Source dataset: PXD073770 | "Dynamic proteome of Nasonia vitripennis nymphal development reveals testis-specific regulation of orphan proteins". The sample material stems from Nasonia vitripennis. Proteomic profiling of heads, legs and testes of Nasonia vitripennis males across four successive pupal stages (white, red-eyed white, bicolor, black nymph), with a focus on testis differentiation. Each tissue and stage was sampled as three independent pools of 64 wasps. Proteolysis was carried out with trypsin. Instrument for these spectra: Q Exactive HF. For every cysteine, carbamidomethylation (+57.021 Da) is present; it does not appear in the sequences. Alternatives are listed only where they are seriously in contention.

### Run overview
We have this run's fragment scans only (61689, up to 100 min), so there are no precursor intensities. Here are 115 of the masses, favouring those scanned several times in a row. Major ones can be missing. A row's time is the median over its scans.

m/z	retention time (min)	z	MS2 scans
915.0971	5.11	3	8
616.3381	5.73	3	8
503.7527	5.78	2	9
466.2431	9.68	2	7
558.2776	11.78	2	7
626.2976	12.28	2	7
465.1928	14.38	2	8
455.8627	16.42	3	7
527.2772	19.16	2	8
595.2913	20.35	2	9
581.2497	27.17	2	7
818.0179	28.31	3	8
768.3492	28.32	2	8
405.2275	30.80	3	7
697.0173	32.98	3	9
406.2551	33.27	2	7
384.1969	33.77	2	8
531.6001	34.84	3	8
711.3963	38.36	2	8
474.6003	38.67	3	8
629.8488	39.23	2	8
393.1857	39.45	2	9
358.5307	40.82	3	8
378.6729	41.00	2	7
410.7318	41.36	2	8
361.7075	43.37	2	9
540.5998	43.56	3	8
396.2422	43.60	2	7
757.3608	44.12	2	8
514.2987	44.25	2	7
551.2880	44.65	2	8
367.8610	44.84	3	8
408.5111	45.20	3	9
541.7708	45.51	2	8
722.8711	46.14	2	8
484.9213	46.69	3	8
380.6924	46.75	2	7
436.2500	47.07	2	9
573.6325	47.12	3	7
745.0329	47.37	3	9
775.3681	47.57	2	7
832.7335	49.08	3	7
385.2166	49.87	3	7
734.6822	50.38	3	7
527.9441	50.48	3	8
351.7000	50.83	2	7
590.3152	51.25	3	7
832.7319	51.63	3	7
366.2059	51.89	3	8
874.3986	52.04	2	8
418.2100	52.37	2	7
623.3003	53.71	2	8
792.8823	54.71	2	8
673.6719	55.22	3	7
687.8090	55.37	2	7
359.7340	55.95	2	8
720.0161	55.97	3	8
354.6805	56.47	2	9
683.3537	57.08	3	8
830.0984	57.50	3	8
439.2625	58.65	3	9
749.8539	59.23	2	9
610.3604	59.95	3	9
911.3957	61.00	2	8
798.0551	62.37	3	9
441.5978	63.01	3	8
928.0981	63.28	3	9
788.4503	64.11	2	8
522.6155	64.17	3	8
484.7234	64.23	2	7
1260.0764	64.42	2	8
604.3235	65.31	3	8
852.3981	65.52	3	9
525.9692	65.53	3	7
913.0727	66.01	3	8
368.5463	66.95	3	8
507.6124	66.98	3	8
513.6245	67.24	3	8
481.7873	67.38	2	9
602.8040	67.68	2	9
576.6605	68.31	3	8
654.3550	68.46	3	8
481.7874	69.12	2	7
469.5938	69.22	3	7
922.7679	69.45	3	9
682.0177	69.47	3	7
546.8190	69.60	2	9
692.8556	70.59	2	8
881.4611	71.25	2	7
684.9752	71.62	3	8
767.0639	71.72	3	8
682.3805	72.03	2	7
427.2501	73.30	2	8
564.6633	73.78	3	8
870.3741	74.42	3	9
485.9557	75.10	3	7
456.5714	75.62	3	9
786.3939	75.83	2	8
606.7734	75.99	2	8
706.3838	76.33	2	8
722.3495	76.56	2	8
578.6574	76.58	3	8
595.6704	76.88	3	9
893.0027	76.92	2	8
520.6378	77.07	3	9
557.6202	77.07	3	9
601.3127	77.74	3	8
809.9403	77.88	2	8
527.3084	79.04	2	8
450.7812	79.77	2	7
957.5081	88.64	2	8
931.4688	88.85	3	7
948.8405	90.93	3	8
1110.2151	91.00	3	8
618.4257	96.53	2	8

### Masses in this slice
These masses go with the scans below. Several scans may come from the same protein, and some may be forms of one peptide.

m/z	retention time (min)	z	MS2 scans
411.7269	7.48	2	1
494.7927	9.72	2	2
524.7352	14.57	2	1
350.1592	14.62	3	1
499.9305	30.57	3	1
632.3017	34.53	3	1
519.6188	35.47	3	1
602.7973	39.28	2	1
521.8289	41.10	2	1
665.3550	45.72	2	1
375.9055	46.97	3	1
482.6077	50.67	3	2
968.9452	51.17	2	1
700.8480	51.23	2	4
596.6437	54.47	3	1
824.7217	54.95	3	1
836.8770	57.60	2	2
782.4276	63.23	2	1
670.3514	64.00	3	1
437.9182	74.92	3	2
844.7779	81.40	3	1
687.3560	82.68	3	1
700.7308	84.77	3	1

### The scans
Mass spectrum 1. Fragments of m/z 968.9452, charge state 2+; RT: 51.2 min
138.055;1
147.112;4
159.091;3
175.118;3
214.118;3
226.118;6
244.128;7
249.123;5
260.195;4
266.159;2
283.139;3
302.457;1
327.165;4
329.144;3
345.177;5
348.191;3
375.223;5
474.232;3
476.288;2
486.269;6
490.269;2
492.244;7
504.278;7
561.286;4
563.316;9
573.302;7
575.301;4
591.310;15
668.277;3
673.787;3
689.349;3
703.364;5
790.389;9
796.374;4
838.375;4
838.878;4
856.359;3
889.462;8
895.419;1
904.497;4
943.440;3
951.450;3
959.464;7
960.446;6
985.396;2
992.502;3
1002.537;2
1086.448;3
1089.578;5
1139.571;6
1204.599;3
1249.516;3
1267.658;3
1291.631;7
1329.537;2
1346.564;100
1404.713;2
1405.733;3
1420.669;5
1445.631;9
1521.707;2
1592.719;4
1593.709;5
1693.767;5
Matched peaks:
y(1) +K	147.112
y(3) +LD	375.223
y(5) +AE	575.301
y(6) +Q	703.364
y(7) +S	790.389
y(8) +V	889.462
y(9) +I	1002.537
y(10) +S	1089.578
y(11) +D	1204.599
y(12) +S	1291.631
y(13) +E	1420.669
y(14) +T	1521.707
b(2) +VN	214.118
b(3) +D	329.144
y(2)-H2O	244.128
y(15)-NH3^2	796.374
precursor-NH3^2	960.446
Peptide: VNDSTESDSIVSQAELDK
ID confidence: good, 90%
From: Probable arginine--tRNA ligase, cytoplasmic (A0A7M7IXC8)
Looks chimeric with: DKTFVPYTEACYEASR (2+), giving y(1) 175.118, b(3) 345.177, b(4) 492.244, b(5) 591.310, y(7) 856.359, y(8) 985.396, y(9) 1086.448, y(10) 1249.516, y(11) 1346.564, y(12) 1445.631

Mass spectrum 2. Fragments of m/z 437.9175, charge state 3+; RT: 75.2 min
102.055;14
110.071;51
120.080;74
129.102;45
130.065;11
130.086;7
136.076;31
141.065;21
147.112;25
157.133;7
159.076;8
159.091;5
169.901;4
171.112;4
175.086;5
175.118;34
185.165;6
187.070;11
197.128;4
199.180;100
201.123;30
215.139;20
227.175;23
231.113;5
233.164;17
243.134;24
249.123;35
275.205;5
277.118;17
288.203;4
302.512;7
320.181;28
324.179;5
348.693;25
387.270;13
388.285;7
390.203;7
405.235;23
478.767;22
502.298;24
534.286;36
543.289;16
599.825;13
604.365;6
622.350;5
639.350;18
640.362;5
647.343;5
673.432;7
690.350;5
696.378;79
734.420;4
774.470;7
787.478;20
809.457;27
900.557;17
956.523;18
Matched peaks:
y(1) +R	175.118
y(2) +L	288.203
y(3) +V	387.270
y(4) +D	502.298
y(5) +H	639.350
y(5)^2	320.181
y(6) +G	696.378
y(6)^2	348.693
y(7) +L	809.457
y(7)^2	405.235
y(8) +F	956.523
y(8)^2	478.767
y(9)^2 +E	543.289
y(10)^2 +L	599.825
b(2) +LL	227.175
y(9)-H2O^2	534.286
a(2)	199.180
internal-LG	171.112
internal-LE-CO	215.139
internal-LE	243.134
internal-EF-CO	249.123
internal-EF	277.118
internal-LEF	390.203
E immonium	102.055
H immonium	110.071
F immonium	120.080
Peptide: LLEFLGHDVLR
ID confidence: firm, 99%
From: Probable arginine--tRNA ligase, cytoplasmic (A0A7M7IXC8)

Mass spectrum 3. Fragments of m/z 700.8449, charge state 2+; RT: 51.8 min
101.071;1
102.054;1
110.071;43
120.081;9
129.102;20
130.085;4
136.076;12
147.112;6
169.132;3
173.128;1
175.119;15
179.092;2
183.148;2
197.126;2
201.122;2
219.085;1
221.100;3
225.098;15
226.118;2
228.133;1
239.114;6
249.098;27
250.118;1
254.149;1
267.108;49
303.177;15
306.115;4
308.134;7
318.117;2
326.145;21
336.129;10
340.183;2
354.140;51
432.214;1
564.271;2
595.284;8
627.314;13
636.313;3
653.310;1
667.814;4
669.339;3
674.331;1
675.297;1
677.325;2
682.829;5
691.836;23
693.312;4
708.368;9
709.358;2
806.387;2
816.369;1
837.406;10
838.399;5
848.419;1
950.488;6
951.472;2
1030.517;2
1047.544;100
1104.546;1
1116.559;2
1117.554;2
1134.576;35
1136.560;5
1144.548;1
Matched peaks:
y(1) +R	175.119
y(2) +Q	303.177
y(3) +E	432.214
y(4) +Y	595.284
y(5) +I	708.368
y(6) +E	837.406
y(7) +I	950.488
y(8) +P	1047.544
y(9) +S	1134.576
y(10)^2 +H	636.313
b(2) +(ac)-SH	267.108
b(3) +S	354.140
b(5) +PI	564.271
b(6) +E	693.312
y(8)-NH3	1030.517
y(9)-H2O	1116.559
y(9)-NH3	1117.554
y(10)-H2O^2	627.314
b(2)-H2O	249.098
b(3)-H2O	336.129
b(6)-H2O	675.297
a(1)	102.054
a(2)	239.114
a(3)	326.145
precursor-H2O^2	691.836
internal-HS	225.098
internal-PIE	340.183
Q immonium	101.071
H immonium	110.071
Y immonium	136.076
Peptide: (ac)-SHSPIEIYEQR
ID confidence: firm, 99%
From: Probable arginine--tRNA ligase, cytoplasmic (A0A7M7IXC8)

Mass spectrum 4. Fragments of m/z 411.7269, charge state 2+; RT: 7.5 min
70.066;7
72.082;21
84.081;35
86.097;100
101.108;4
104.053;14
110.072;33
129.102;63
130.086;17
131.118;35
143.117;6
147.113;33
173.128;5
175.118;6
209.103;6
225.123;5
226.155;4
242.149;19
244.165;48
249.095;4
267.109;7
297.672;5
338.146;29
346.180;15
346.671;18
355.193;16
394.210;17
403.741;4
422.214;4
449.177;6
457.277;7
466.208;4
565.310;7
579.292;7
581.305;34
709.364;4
Matched peaks:
y(1) +K	147.113
y(2) +P	244.165
y(5) +AHE	581.305
y(6) +Q	709.364
b(2) +LQ	242.149
b(5) +AHE	579.292
y(1)-H2O	129.102
y(1)-NH3	130.086
y(2)-H2O	226.155
y(3)-H2O	355.193
y(6)-H2O^2	346.180
y(6)-NH3^2	346.671
b(2)-NH3	225.123
internal-AH	209.103
internal-HE	267.109
internal-AHE	338.146
internal-QAHE	466.208
P immonium	70.066
K-NH3 immonium	84.081
L/I immonium	86.097
K immonium	101.108
H immonium	110.072
Peptide: LQAHEPK
ID confidence: firm, 98%
From: Probable arginine--tRNA ligase, cytoplasmic (A0A7M7IXC8)

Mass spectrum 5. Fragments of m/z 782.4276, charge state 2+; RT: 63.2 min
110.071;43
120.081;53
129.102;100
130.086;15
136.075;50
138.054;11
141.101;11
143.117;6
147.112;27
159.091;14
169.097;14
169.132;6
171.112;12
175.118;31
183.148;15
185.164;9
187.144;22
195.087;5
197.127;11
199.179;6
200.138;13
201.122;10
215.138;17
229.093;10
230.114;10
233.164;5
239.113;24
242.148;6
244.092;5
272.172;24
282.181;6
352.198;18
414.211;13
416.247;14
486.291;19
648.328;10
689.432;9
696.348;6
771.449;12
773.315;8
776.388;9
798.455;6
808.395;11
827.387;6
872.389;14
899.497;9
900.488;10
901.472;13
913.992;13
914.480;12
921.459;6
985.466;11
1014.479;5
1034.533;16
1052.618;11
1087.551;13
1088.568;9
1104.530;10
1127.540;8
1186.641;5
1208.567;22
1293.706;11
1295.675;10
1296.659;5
Matched peaks:
y(1) +R	175.118
y(6)	771.449
y(7) +Q	899.497
y(10) +SSL	1186.641
b(2) +TI	215.138
b(9)	1034.533
b(2)-H2O	197.127
b(7)-NH3	776.388
a(2)	187.144
Y immonium	136.075
Peptide: TIYSSLQLQQLNR
ID confidence: firm, 99%
From: Homeobox domain-containing protein (A0A7M7QNS0)

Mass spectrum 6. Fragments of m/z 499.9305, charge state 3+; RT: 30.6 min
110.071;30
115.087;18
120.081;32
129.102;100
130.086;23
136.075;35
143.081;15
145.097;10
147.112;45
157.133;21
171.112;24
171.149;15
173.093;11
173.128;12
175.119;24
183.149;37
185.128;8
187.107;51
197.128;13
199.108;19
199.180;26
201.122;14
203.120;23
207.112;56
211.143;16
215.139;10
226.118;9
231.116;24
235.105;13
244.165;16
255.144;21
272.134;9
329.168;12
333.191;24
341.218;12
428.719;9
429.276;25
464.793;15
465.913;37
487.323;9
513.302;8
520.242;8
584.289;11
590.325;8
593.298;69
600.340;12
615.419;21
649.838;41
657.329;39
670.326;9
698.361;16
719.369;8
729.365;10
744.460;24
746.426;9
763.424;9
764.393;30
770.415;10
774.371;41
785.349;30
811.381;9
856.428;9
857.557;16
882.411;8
Matched peaks:
y(1) +K	147.112
y(2) +W	333.191
y(4) +KE	590.325
y(5) +E	719.369
y(6) +H	856.428
y(6)^2	428.719
y(9)^2 +SLE	593.298
y(10)^2 +I	649.838
y(11)^2 +P	698.361
y(11)^3	465.913
b(2) +TP	199.108
y(1)-H2O	129.102
y(1)-NH3	130.086
y(9)-H2O^2	584.289
a(2)	171.112
H immonium	110.071
Peptide: TPISLEHEKEWK via the M+1 peak
ID confidence: firm, 99%
From: Probable arginine--tRNA ligase, cytoplasmic (A0A7M7IXC8)

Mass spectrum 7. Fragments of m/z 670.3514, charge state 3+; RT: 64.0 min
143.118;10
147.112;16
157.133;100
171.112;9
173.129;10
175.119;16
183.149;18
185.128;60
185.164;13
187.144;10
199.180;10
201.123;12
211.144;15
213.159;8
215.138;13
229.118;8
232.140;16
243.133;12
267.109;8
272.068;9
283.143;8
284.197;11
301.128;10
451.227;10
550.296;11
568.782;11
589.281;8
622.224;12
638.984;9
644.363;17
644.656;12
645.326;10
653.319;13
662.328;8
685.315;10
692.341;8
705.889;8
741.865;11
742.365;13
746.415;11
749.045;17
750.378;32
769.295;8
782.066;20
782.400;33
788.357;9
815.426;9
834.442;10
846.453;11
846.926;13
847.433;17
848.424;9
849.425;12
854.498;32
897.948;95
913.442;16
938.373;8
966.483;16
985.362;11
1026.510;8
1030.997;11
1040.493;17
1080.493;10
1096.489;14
Matched peaks: no assignments
Peptide: no peptide assigned

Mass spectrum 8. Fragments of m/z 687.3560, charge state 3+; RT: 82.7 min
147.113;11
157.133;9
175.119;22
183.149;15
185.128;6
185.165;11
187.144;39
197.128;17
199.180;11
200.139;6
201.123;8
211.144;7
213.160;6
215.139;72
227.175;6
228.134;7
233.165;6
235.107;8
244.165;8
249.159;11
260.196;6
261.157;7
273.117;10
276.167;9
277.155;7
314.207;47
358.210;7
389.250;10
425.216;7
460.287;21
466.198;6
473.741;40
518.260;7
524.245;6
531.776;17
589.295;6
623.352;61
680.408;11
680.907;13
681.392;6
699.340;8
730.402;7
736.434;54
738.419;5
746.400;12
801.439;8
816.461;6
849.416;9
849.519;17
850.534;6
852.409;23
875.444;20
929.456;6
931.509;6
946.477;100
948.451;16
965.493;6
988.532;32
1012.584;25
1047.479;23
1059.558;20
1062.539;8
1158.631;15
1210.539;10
Matched peaks:
y(1) +R	175.119
y(2) +T	276.167
y(3) +L	389.250
y(4) +A	460.287
y(5) +Y	623.352
y(6) +L	736.434
y(7) +L	849.519
y(8) +Y	1012.584
b(10)	1047.479
b(10)^2	524.245
b(11) +Y	1210.539
b(9)-NH3^2	466.198
internal-GNT	273.117
Peptide: MTEDKGNTAVYLLYALTR via the M+1 peak
ID confidence: good, 90%
From: Probable arginine--tRNA ligase, cytoplasmic (A0A7M7IXC8)

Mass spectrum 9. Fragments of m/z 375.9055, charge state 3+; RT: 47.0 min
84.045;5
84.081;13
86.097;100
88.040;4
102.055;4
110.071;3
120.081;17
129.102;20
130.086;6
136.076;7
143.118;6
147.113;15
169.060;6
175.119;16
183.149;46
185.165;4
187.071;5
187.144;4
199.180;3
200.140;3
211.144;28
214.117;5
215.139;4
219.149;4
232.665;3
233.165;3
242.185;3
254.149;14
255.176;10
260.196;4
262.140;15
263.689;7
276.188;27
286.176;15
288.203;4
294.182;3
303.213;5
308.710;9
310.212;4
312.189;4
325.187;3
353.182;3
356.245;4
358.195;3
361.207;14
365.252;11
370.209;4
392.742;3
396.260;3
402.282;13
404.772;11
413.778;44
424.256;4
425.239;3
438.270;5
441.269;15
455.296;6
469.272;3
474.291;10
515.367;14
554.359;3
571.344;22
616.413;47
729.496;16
Matched peaks:
y(1) +R	175.119
y(2) +K	303.213
y(3) +V	402.282
y(4) +I	515.367
y(5) +T	616.413
y(5)^2	308.710
y(6) +L	729.496
y(6)^2	365.252
y(7)^2 +P	413.778
y(7)^3	276.188
b(2) +EG	187.071
y(6)-H2O^2	356.245
y(7)-H2O^2	404.772
b(2)-H2O	169.060
a(1)	102.055
internal-IP-CO	183.149
internal-LT-CO	187.144
internal-IP	211.144
internal-LT	215.139
internal-PLT-H2O	294.182
internal-PLT	312.189
E-H2O immonium	84.045
K-NH3 immonium	84.081
L/I immonium	86.097
Peptide: EGIPLTIVKR
ID confidence: firm, 99%
From: Probable arginine--tRNA ligase, cytoplasmic (A0A7M7IXC8)
Looks chimeric with: LKVNVPLVDK (3+), giving y(1) 147.113, b(2) 242.185, y(2) 262.140, y(3) 361.207, b(4) 455.296, y(4) 474.291, y(5) 571.344

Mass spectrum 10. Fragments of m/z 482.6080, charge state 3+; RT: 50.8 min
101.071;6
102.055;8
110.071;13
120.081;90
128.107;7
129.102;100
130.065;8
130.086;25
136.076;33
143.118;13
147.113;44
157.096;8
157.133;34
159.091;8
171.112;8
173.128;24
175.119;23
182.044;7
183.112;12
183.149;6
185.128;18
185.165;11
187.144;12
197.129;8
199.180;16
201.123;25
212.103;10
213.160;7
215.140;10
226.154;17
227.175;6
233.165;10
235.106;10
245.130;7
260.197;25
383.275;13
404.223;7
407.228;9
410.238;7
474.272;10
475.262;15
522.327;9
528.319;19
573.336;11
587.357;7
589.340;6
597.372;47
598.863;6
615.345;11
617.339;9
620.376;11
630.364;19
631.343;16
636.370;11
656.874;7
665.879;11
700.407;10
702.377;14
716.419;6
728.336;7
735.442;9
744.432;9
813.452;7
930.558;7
Matched peaks:
y(1) +K	147.113
y(5)	528.319
y(6) +S	615.345
y(7) +S	702.377
b(3) +RIL	383.275
b(5) +VD	597.372
b(6) +F	744.432
y(1)-H2O	129.102
y(1)-NH3	130.086
y(2)-NH3	201.123
b(4)-NH3^2	233.165
F immonium	120.081
Peptide: RILVDFSSPNVAK
ID confidence: firm, 99%
From: Probable arginine--tRNA ligase, cytoplasmic (A0A7M7IXC8)

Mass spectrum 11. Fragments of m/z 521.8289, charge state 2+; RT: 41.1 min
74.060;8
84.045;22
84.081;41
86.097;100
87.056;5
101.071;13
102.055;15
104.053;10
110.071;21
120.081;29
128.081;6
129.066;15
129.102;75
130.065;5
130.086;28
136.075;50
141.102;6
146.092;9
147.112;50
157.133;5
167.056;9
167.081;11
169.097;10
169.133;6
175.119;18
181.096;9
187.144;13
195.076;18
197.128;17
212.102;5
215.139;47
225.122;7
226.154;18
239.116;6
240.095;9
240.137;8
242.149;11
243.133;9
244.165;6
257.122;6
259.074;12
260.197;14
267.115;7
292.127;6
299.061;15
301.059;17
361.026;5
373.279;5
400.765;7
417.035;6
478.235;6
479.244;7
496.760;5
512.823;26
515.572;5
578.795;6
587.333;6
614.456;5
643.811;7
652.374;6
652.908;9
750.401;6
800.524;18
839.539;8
Matched peaks:
y(1) +K	147.112
y(2) +L	260.197
y(3) +I	373.279
y(5) +KI	614.456
y(7) +AD	800.524
y(7)^2	400.765
b(2) +EI	243.133
y(1)-H2O	129.102
y(1)-NH3	130.086
b(2)-H2O	225.122
b(6)-H2O	652.374
a(1)	102.055
a(2)	215.139
precursor-H2O^2	512.823
E-H2O immonium	84.045
K-NH3 immonium	84.081
L/I immonium	86.097
Peptide: EIADKIILK
ID confidence: firm, 99%
From: Probable arginine--tRNA ligase, cytoplasmic (A0A7M7IXC8)

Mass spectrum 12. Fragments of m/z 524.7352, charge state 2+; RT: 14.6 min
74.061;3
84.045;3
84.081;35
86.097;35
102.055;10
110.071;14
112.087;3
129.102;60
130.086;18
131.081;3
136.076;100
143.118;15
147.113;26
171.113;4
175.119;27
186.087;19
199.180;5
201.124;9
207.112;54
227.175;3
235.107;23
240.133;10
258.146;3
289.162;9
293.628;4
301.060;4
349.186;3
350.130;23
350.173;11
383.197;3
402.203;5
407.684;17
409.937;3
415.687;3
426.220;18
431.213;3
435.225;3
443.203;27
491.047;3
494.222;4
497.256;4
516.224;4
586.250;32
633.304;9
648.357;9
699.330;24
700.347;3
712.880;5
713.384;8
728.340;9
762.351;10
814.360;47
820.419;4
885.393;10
Matched peaks:
y(1) +R	175.119
y(2) +N	289.162
y(3) +H	426.220
y(4) +C	586.250
y(4)^2	293.628
y(5) +L	699.330
y(5)^2	350.173
y(6) +D	814.360
y(6)^2	407.684
y(7) +A	885.393
y(7)^2	443.203
b(2) +YA	235.107
b(3) +D	350.130
a(2)	207.112
precursor-NH3^2	516.224
L/I immonium	86.097
H immonium	110.071
R-NH3 immonium	112.087
Y immonium	136.076
Peptide: YADLCHNR
ID confidence: firm, 99%
From: Probable arginine--tRNA ligase, cytoplasmic (A0A7M7IXC8)

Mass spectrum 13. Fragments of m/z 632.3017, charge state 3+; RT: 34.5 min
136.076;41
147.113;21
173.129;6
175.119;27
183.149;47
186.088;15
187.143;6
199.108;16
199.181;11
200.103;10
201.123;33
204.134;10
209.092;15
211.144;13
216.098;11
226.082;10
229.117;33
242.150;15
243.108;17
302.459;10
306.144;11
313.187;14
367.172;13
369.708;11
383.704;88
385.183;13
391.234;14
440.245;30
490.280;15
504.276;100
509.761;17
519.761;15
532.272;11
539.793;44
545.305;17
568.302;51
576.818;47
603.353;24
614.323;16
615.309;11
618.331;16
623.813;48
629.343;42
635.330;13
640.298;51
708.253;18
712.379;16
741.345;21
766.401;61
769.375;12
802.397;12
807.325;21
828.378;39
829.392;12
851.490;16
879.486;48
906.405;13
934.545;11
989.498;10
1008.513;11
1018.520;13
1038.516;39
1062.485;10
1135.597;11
Matched peaks:
y(1) +K	147.113
y(2) +G	204.134
y(6)	708.253
y(7) +V	807.325
y(8) +V	906.405
y(10) +GV	1062.485
y(14)^2	769.375
b(2) +VE	229.117
b(9)	989.498
a(2)	201.123
Y immonium	136.076
Peptide: VEEPSKYGVVVCNDDGK
ID confidence: good, 90%
From: mannose-1-phosphate guanylyltransferase (A0A7M7GA95)

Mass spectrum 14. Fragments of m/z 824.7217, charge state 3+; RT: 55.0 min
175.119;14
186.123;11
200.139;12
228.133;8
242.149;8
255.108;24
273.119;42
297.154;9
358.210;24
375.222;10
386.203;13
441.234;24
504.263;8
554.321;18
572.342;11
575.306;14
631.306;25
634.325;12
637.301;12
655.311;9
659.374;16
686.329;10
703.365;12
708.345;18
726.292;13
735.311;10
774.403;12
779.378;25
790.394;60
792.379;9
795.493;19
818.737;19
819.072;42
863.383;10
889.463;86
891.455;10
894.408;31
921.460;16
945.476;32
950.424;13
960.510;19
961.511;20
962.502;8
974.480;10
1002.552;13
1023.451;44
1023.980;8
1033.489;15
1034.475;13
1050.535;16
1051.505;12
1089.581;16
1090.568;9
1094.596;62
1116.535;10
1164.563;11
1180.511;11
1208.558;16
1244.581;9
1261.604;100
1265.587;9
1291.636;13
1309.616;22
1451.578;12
Matched peaks:
y(3) +LDK	375.222
y(4) +E	504.263
y(5) +A	575.306
y(6) +Q	703.365
y(7) +S	790.394
y(8) +V	889.463
y(9) +I	1002.552
y(10) +S	1089.581
y(12) +SD	1291.636
b(6)	634.325
b(8) +ND	863.383
b(9) +S	950.424
b(11) +TE	1180.511
b(14)^2 +SDS	735.311
y(6)-NH3	686.329
y(19)-H2O^2	1023.980
b(14)-H2O	1451.578
b(14)-H2O^2	726.292
internal-VSQA	386.203
Peptide: SGDFKVNDSTESDSIVSQAELDK via the M+1 peak
ID confidence: firm, 99%
From: Probable arginine--tRNA ligase, cytoplasmic (A0A7M7IXC8)

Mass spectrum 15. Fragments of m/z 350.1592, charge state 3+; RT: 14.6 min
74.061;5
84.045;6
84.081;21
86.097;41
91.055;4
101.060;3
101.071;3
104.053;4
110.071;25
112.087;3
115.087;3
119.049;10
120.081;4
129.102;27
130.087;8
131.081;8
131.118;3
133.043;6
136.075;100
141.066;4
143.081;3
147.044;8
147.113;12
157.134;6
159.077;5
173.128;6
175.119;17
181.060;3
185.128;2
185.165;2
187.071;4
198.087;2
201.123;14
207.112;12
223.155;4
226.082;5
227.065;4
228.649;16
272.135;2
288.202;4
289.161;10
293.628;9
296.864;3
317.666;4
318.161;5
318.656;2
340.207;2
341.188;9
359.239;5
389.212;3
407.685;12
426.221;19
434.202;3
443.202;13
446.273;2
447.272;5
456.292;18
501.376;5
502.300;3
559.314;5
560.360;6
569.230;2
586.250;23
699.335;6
Same neutral mass as scan 12, in a different charge state and at about the same time. Recurring here: scan 12's y(1), y(2), y(3), y(4), y(4)^2, y(5), y(6)^2 and y(7)^2.
Matched peaks:
y(1) +R	175.119
y(2) +N	289.161
y(3) +H	426.221
y(4) +C	586.250
y(4)^2	293.628
y(5) +L	699.335
y(6)^2 +D	407.685
y(7)^2 +A	443.202
y(2)-NH3	272.135
y(4)-NH3	569.230
a(2)	207.112
internal-AD-CO	159.077
internal-AD	187.071
L/I immonium	86.097
H immonium	110.071
R-NH3 immonium	112.087
C(cam) immonium	133.043
Y immonium	136.075
Peptide: YADLCHNR
ID confidence: firm, 99%
From: Probable arginine--tRNA ligase, cytoplasmic (A0A7M7IXC8)

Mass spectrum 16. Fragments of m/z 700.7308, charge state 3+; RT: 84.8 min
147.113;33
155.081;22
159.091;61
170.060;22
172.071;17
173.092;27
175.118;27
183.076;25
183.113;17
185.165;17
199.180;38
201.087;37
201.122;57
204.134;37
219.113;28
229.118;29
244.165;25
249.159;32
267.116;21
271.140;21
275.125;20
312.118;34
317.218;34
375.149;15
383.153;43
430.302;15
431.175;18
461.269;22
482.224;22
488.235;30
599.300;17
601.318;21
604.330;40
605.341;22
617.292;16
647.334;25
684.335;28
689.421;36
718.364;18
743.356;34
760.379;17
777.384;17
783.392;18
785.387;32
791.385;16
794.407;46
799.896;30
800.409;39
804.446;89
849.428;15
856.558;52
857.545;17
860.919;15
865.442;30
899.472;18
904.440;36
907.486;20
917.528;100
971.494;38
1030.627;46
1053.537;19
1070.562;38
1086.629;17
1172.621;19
Matched peaks:
y(1) +K	147.113
y(2) +G	204.134
y(3) +I	317.218
y(4) +I	430.302
y(7) +STA	689.421
y(8) +D	804.446
y(9) +I	917.528
b(10)	971.494
b(11) +V	1070.562
b(7)-NH3	684.335
b(11)-NH3	1053.537
a(2)	249.159
internal-VGN	271.140
internal-DSTA	375.149
Peptide: LYNGPGVVGNVLIDSTAIIGK
ID confidence: good, 90%
From: mannose-1-phosphate guanylyltransferase (A0A7M7GA95)

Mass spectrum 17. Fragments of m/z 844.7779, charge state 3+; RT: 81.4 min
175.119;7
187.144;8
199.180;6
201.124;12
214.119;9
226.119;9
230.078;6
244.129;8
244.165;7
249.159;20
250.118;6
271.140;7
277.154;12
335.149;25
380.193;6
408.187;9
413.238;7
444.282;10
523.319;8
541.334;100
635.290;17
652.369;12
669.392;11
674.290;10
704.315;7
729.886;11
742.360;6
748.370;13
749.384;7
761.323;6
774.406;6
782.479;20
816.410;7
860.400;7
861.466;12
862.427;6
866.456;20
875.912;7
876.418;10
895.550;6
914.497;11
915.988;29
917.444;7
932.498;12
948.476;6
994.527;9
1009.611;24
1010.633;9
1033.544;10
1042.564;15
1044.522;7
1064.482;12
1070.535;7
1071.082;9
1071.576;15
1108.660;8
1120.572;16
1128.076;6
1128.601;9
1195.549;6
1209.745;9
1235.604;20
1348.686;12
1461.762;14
Matched peaks:
y(1) +R	175.119
y(2) +C	335.149
y(5) +GKD	635.290
y(6) +I	748.370
y(7) +I	861.466
y(8) +A	932.498
y(9) +T	1033.544
y(10) +S	1120.572
y(11) +D	1235.604
y(12) +I	1348.686
y(13) +L	1461.762
y(16)^2 +GNV	866.456
y(17)^2 +V	915.988
y(20)^2 +PGV	1042.564
y(21)^2 +G	1071.082
b(2) +LY	277.154
y(8)-H2O	914.497
a(2)	249.159
internal-VGN	271.140
y(21)^2+i	1071.576
Peptide: LYN(deam)GPGVVGNVLIDSTAIIGKDCR
ID confidence: fair, 80%
Runners-up: LYNGPGVVGNVLIDSTAIIGKDCR via the M+1 peak (speculative, 10%)
The extra dalton could be deamidation or an isotope peak.
From: mannose-1-phosphate guanylyltransferase (A0A7M7GA95)

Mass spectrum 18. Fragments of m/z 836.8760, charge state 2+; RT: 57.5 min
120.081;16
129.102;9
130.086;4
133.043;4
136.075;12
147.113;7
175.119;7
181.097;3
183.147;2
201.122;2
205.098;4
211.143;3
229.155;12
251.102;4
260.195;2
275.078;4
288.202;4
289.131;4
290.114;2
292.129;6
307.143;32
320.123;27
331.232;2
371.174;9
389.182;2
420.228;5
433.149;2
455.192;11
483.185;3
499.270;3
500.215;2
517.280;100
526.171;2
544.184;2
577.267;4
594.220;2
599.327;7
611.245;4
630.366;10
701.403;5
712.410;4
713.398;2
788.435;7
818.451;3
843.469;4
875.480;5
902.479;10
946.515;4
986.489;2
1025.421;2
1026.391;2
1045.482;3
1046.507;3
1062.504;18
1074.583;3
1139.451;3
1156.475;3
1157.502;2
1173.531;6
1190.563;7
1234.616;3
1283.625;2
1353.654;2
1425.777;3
Matched peaks:
y(1) +K	147.113
y(2) +C	307.143
y(3) +L	420.228
y(4) +P	517.280
y(5) +L	630.366
y(6) +A	701.403
y(7) +S	788.435
y(8) +N	902.479
y(9) +C	1062.504
y(10) +Q	1190.563
b(2) +FG	205.098
b(3) +D	320.123
b(4) +Y	483.185
b(5) +Q	611.245
b(10)	1156.475
y(1)-H2O	129.102
y(1)-NH3	130.086
y(2)-H2O	289.131
y(2)-NH3	290.114
y(4)-H2O	499.270
y(9)-NH3	1045.482
y(10)-NH3	1173.531
b(5)-NH3	594.220
b(10)-NH3	1139.451
a(3)	292.129
a(4)	455.192
internal-LP-CO	183.147
internal-LP	211.143
internal-CN	275.078
internal-PLC	371.174
internal-CNSA	433.149
F immonium	120.081
C(cam) immonium	133.043
Y immonium	136.075
Peptide: FGDYQCNSALPLCK
ID confidence: firm, 99%
From: Probable arginine--tRNA ligase, cytoplasmic (A0A7M7IXC8)

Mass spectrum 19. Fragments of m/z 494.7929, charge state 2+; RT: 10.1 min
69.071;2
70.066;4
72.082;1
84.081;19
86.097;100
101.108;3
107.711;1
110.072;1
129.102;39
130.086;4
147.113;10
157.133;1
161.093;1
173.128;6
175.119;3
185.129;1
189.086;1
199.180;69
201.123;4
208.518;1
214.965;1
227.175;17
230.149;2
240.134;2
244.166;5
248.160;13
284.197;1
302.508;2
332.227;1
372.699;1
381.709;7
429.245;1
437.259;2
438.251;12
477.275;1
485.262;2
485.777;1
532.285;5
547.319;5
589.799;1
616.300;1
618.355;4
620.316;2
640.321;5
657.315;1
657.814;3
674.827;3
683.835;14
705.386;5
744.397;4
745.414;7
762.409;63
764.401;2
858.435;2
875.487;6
Matched peaks:
y(1) +K	147.113
y(3) +GK	332.227
y(5) +SQ	547.319
y(6) +A	618.355
y(7) +S	705.386
y(8) +G	762.409
y(8)^2	381.709
y(9) +L	875.487
y(9)^2	438.251
b(2) +LL	227.175
b(3) +G	284.197
y(1)-H2O	129.102
y(1)-NH3	130.086
y(8)-H2O	744.397
y(8)-H2O^2	372.699
y(9)-H2O^2	429.245
b(7)-NH3	640.321
a(2)	199.180
K-NH3 immonium	84.081
L/I immonium	86.097
K immonium	101.108
Peptide: LLGSASQGKK
ID confidence: firm, 99%
From: Probable arginine--tRNA ligase, cytoplasmic (A0A7M7IXC8)

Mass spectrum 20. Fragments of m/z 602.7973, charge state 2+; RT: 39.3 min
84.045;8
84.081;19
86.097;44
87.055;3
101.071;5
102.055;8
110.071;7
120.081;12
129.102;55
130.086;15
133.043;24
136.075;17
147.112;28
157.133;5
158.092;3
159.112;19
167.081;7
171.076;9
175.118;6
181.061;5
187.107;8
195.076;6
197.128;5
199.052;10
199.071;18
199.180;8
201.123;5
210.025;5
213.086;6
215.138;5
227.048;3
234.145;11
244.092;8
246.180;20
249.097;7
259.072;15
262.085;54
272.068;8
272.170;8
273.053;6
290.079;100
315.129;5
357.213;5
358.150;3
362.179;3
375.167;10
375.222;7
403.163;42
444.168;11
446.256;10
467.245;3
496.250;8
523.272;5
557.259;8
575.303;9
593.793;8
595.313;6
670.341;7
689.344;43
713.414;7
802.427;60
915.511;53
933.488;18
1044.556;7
Matched peaks:
y(1) +K	147.112
y(2) +V	246.180
y(3) +E	375.222
y(4) +A	446.256
y(5) +E	575.303
y(6) +N	689.344
y(7) +I	802.427
y(8) +I	915.511
y(9) +E	1044.556
b(2) +CE	290.079
b(3) +I	403.163
y(1)-H2O	129.102
y(1)-NH3	130.086
y(3)-H2O	357.213
b(2)-H2O	272.068
a(1)	133.043
a(2)	262.085
a(3)	375.167
precursor-H2O^2	593.793
internal-NE	244.092
internal-NEA	315.129
internal-NEAE	444.168
E-H2O immonium	84.045
K-NH3 immonium	84.081
L/I immonium	86.097
N immonium	87.055
E immonium	102.055
Peptide: CEIINEAEVK
ID confidence: firm, 99%
From: Serine/threonine-protein phosphatase (100116897, A0A7M7G7D9)

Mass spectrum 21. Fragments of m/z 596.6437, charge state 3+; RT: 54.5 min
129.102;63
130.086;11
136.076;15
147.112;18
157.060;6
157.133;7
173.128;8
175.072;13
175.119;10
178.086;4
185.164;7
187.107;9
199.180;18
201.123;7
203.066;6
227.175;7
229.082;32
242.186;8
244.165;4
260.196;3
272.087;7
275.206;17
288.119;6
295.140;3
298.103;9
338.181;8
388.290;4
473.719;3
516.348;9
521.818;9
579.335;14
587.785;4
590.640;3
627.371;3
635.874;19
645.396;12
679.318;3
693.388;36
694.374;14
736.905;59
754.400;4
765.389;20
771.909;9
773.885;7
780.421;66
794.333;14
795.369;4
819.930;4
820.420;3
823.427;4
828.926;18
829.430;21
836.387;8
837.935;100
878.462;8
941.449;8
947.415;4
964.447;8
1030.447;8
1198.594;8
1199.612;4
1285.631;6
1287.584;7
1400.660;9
Matched peaks:
y(1) +K	147.112
y(2) +K	275.206
y(3) +L	388.290
y(4) +Q	516.348
y(5) +E	645.396
y(8)^2 +RQI	521.818
y(9)^2 +D	579.335
y(10)^2 +L	635.874
y(11)^2 +D	693.388
y(12)^2 +S	736.905
y(13)^2 +S	780.421
y(14)^2 +D	837.935
b(2) +(ac)-AD	229.082
b(9)	1030.447
y(1)-H2O	129.102
y(1)-NH3	130.086
y(13)-NH3^2	771.909
y(14)-H2O^2	828.926
y(14)-NH3^2	829.430
b(3)-H2O	298.103
a(3)	288.119
precursor-H2O^3	590.640
internal-SS-H2O	157.060
internal-SS	175.072
internal-DS	203.066
internal-LK	242.186
Peptide: (ac)-ADSSDLDRQIEQLKK
ID confidence: firm, 99%
From: Serine/threonine-protein phosphatase (100116897, A0A7M7G7D9)

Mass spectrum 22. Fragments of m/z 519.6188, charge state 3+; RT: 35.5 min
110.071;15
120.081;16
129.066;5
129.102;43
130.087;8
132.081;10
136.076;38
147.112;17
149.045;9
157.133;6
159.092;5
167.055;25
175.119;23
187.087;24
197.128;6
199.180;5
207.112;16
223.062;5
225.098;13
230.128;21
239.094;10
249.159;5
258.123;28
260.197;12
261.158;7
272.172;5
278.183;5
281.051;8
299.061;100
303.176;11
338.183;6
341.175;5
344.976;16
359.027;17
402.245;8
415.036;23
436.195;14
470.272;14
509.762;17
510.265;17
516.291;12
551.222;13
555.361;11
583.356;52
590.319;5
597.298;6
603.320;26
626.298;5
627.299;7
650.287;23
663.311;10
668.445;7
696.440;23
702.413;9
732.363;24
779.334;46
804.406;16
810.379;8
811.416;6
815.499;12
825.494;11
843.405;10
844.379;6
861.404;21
Matched peaks:
y(1) +R	175.119
y(2) +Q	303.176
y(3) +V	402.245
y(4) +N	516.291
y(5) +S	603.320
y(6) +E	732.363
y(7) +E	861.404
b(4)	470.272
b(5) +L	583.356
b(6) +I	696.440
y(7)-NH3	844.379
a(5)	555.361
a(6)	668.445
Peptide: AREILIEESNVQR
ID confidence: firm, 99%
From: Serine/threonine-protein phosphatase (100116897, A0A7M7G7D9)

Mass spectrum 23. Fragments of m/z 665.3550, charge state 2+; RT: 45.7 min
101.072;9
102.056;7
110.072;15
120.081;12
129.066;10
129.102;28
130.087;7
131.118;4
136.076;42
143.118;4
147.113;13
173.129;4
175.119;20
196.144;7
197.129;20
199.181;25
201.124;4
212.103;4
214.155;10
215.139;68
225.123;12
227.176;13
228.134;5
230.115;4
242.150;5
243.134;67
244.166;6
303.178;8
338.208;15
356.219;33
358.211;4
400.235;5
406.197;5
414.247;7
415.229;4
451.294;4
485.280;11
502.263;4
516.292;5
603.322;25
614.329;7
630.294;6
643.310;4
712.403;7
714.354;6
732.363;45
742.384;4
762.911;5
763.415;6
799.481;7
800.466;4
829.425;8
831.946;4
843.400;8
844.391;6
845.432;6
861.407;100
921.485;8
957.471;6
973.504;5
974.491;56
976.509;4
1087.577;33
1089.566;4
Against scan 22, the neutral mass is about 227.14 Da lighter. The peaks in common include scan 22's y(1), y(2), y(4), y(5), y(6) and y(7). Shifted by that mass: scan 22's b(4) to 243.134 (b(2) here), b(5) to 356.219 (b(3) here).
Matched peaks:
y(1) +R	175.119
y(2) +Q	303.178
y(4) +NV	516.292
y(5) +S	603.322
y(6) +E	732.363
y(7) +E	861.407
y(8) +I	974.491
y(9) +L	1087.577
b(2) +EI	243.134
b(3) +L	356.219
y(6)-H2O	714.354
y(7)-H2O	843.400
y(8)-NH3	957.471
b(2)-H2O	225.123
b(3)-H2O	338.208
b(4)-H2O	451.294
a(1)	102.056
a(2)	215.139
internal-IL-CO	199.181
internal-IL	227.176
internal-VQ	228.134
Q immonium	101.072
Peptide: EILIEESNVQR
ID confidence: firm, 99%
From: Serine/threonine-protein phosphatase (100116897, A0A7M7G7D9)

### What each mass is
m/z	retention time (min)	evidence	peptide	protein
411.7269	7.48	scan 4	LQAHEPK	Probable arginine--tRNA ligase, cytoplasmic (A0A7M7IXC8)
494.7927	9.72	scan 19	LLGSASQGKK	Probable arginine--tRNA ligase, cytoplasmic (A0A7M7IXC8)
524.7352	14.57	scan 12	YADLCHNR	Probable arginine--tRNA ligase, cytoplasmic (A0A7M7IXC8)
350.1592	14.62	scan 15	YADLCHNR	Probable arginine--tRNA ligase, cytoplasmic (A0A7M7IXC8)
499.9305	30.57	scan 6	TPISLEHEKEWK via the M+1 peak	Probable arginine--tRNA ligase, cytoplasmic (A0A7M7IXC8)
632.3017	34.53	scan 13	VEEPSKYGVVVCNDDGK	mannose-1-phosphate guanylyltransferase (A0A7M7GA95)
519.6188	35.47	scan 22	AREILIEESNVQR	Serine/threonine-protein phosphatase (A0A7M7G7D9)
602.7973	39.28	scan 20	CEIINEAEVK	Serine/threonine-protein phosphatase (A0A7M7G7D9)
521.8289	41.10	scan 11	EIADKIILK	Probable arginine--tRNA ligase, cytoplasmic (A0A7M7IXC8)
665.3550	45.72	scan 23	EILIEESNVQR	Serine/threonine-protein phosphatase (A0A7M7G7D9)
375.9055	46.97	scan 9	EGIPLTIVKR	Probable arginine--tRNA ligase, cytoplasmic (A0A7M7IXC8)
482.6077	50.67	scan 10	RILVDFSSPNVAK	Probable arginine--tRNA ligase, cytoplasmic (A0A7M7IXC8)
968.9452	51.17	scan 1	VNDSTESDSIVSQAELDK	Probable arginine--tRNA ligase, cytoplasmic (A0A7M7IXC8)
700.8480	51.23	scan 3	(ac)-SHSPIEIYEQR	Probable arginine--tRNA ligase, cytoplasmic (A0A7M7IXC8)
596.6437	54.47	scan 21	(ac)-ADSSDLDRQIEQLKK	Serine/threonine-protein phosphatase (A0A7M7G7D9)
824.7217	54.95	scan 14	SGDFKVNDSTESDSIVSQAELDK via the M+1 peak	Probable arginine--tRNA ligase, cytoplasmic (A0A7M7IXC8)
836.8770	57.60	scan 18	FGDYQCNSALPLCK	Probable arginine--tRNA ligase, cytoplasmic (A0A7M7IXC8)
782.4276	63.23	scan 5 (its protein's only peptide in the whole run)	TIYSSLQLQQLNR	Homeobox domain-containing protein (A0A7M7QNS0) (rests on one peptide)
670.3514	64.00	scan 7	unlabelled	-
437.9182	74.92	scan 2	LLEFLGHDVLR	Probable arginine--tRNA ligase, cytoplasmic (A0A7M7IXC8)
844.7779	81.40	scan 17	LYN(deam)GPGVVGNVLIDSTAIIGKDCR (uncertain)	mannose-1-phosphate guanylyltransferase (A0A7M7GA95)
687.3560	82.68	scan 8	MTEDKGNTAVYLLYALTR via the M+1 peak	Probable arginine--tRNA ligase, cytoplasmic (A0A7M7IXC8)
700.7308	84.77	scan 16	LYNGPGVVGNVLIDSTAIIGK	mannose-1-phosphate guanylyltransferase (A0A7M7GA95)

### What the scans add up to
- Scans 1, 2, 3, 4, 6, 8, 9, 10, 11, 12, 14, 15, 18 and 19: 13 peptides of Probable arginine--tRNA ligase, cytoplasmic (A0A7M7IXC8). These scans cover residues 2-12, 36-58, 134-157, 162-170, 220-232, 251-261, 324-330, 397-406, 532-539, 550-567 and 589-600 of its 686 residues.
- Scans 13, 16 and 17: 3 peptides of mannose-1-phosphate guanylyltransferase (A0A7M7GA95). These scans cover residues 148-164 and 253-276 of its 369 residues.
- Scans 20, 21, 22 and 23: 4 peptides of Serine/threonine-protein phosphatase (100116897, A0A7M7G7D9). These scans cover residues 2-26 and 32-44 of its 307 residues.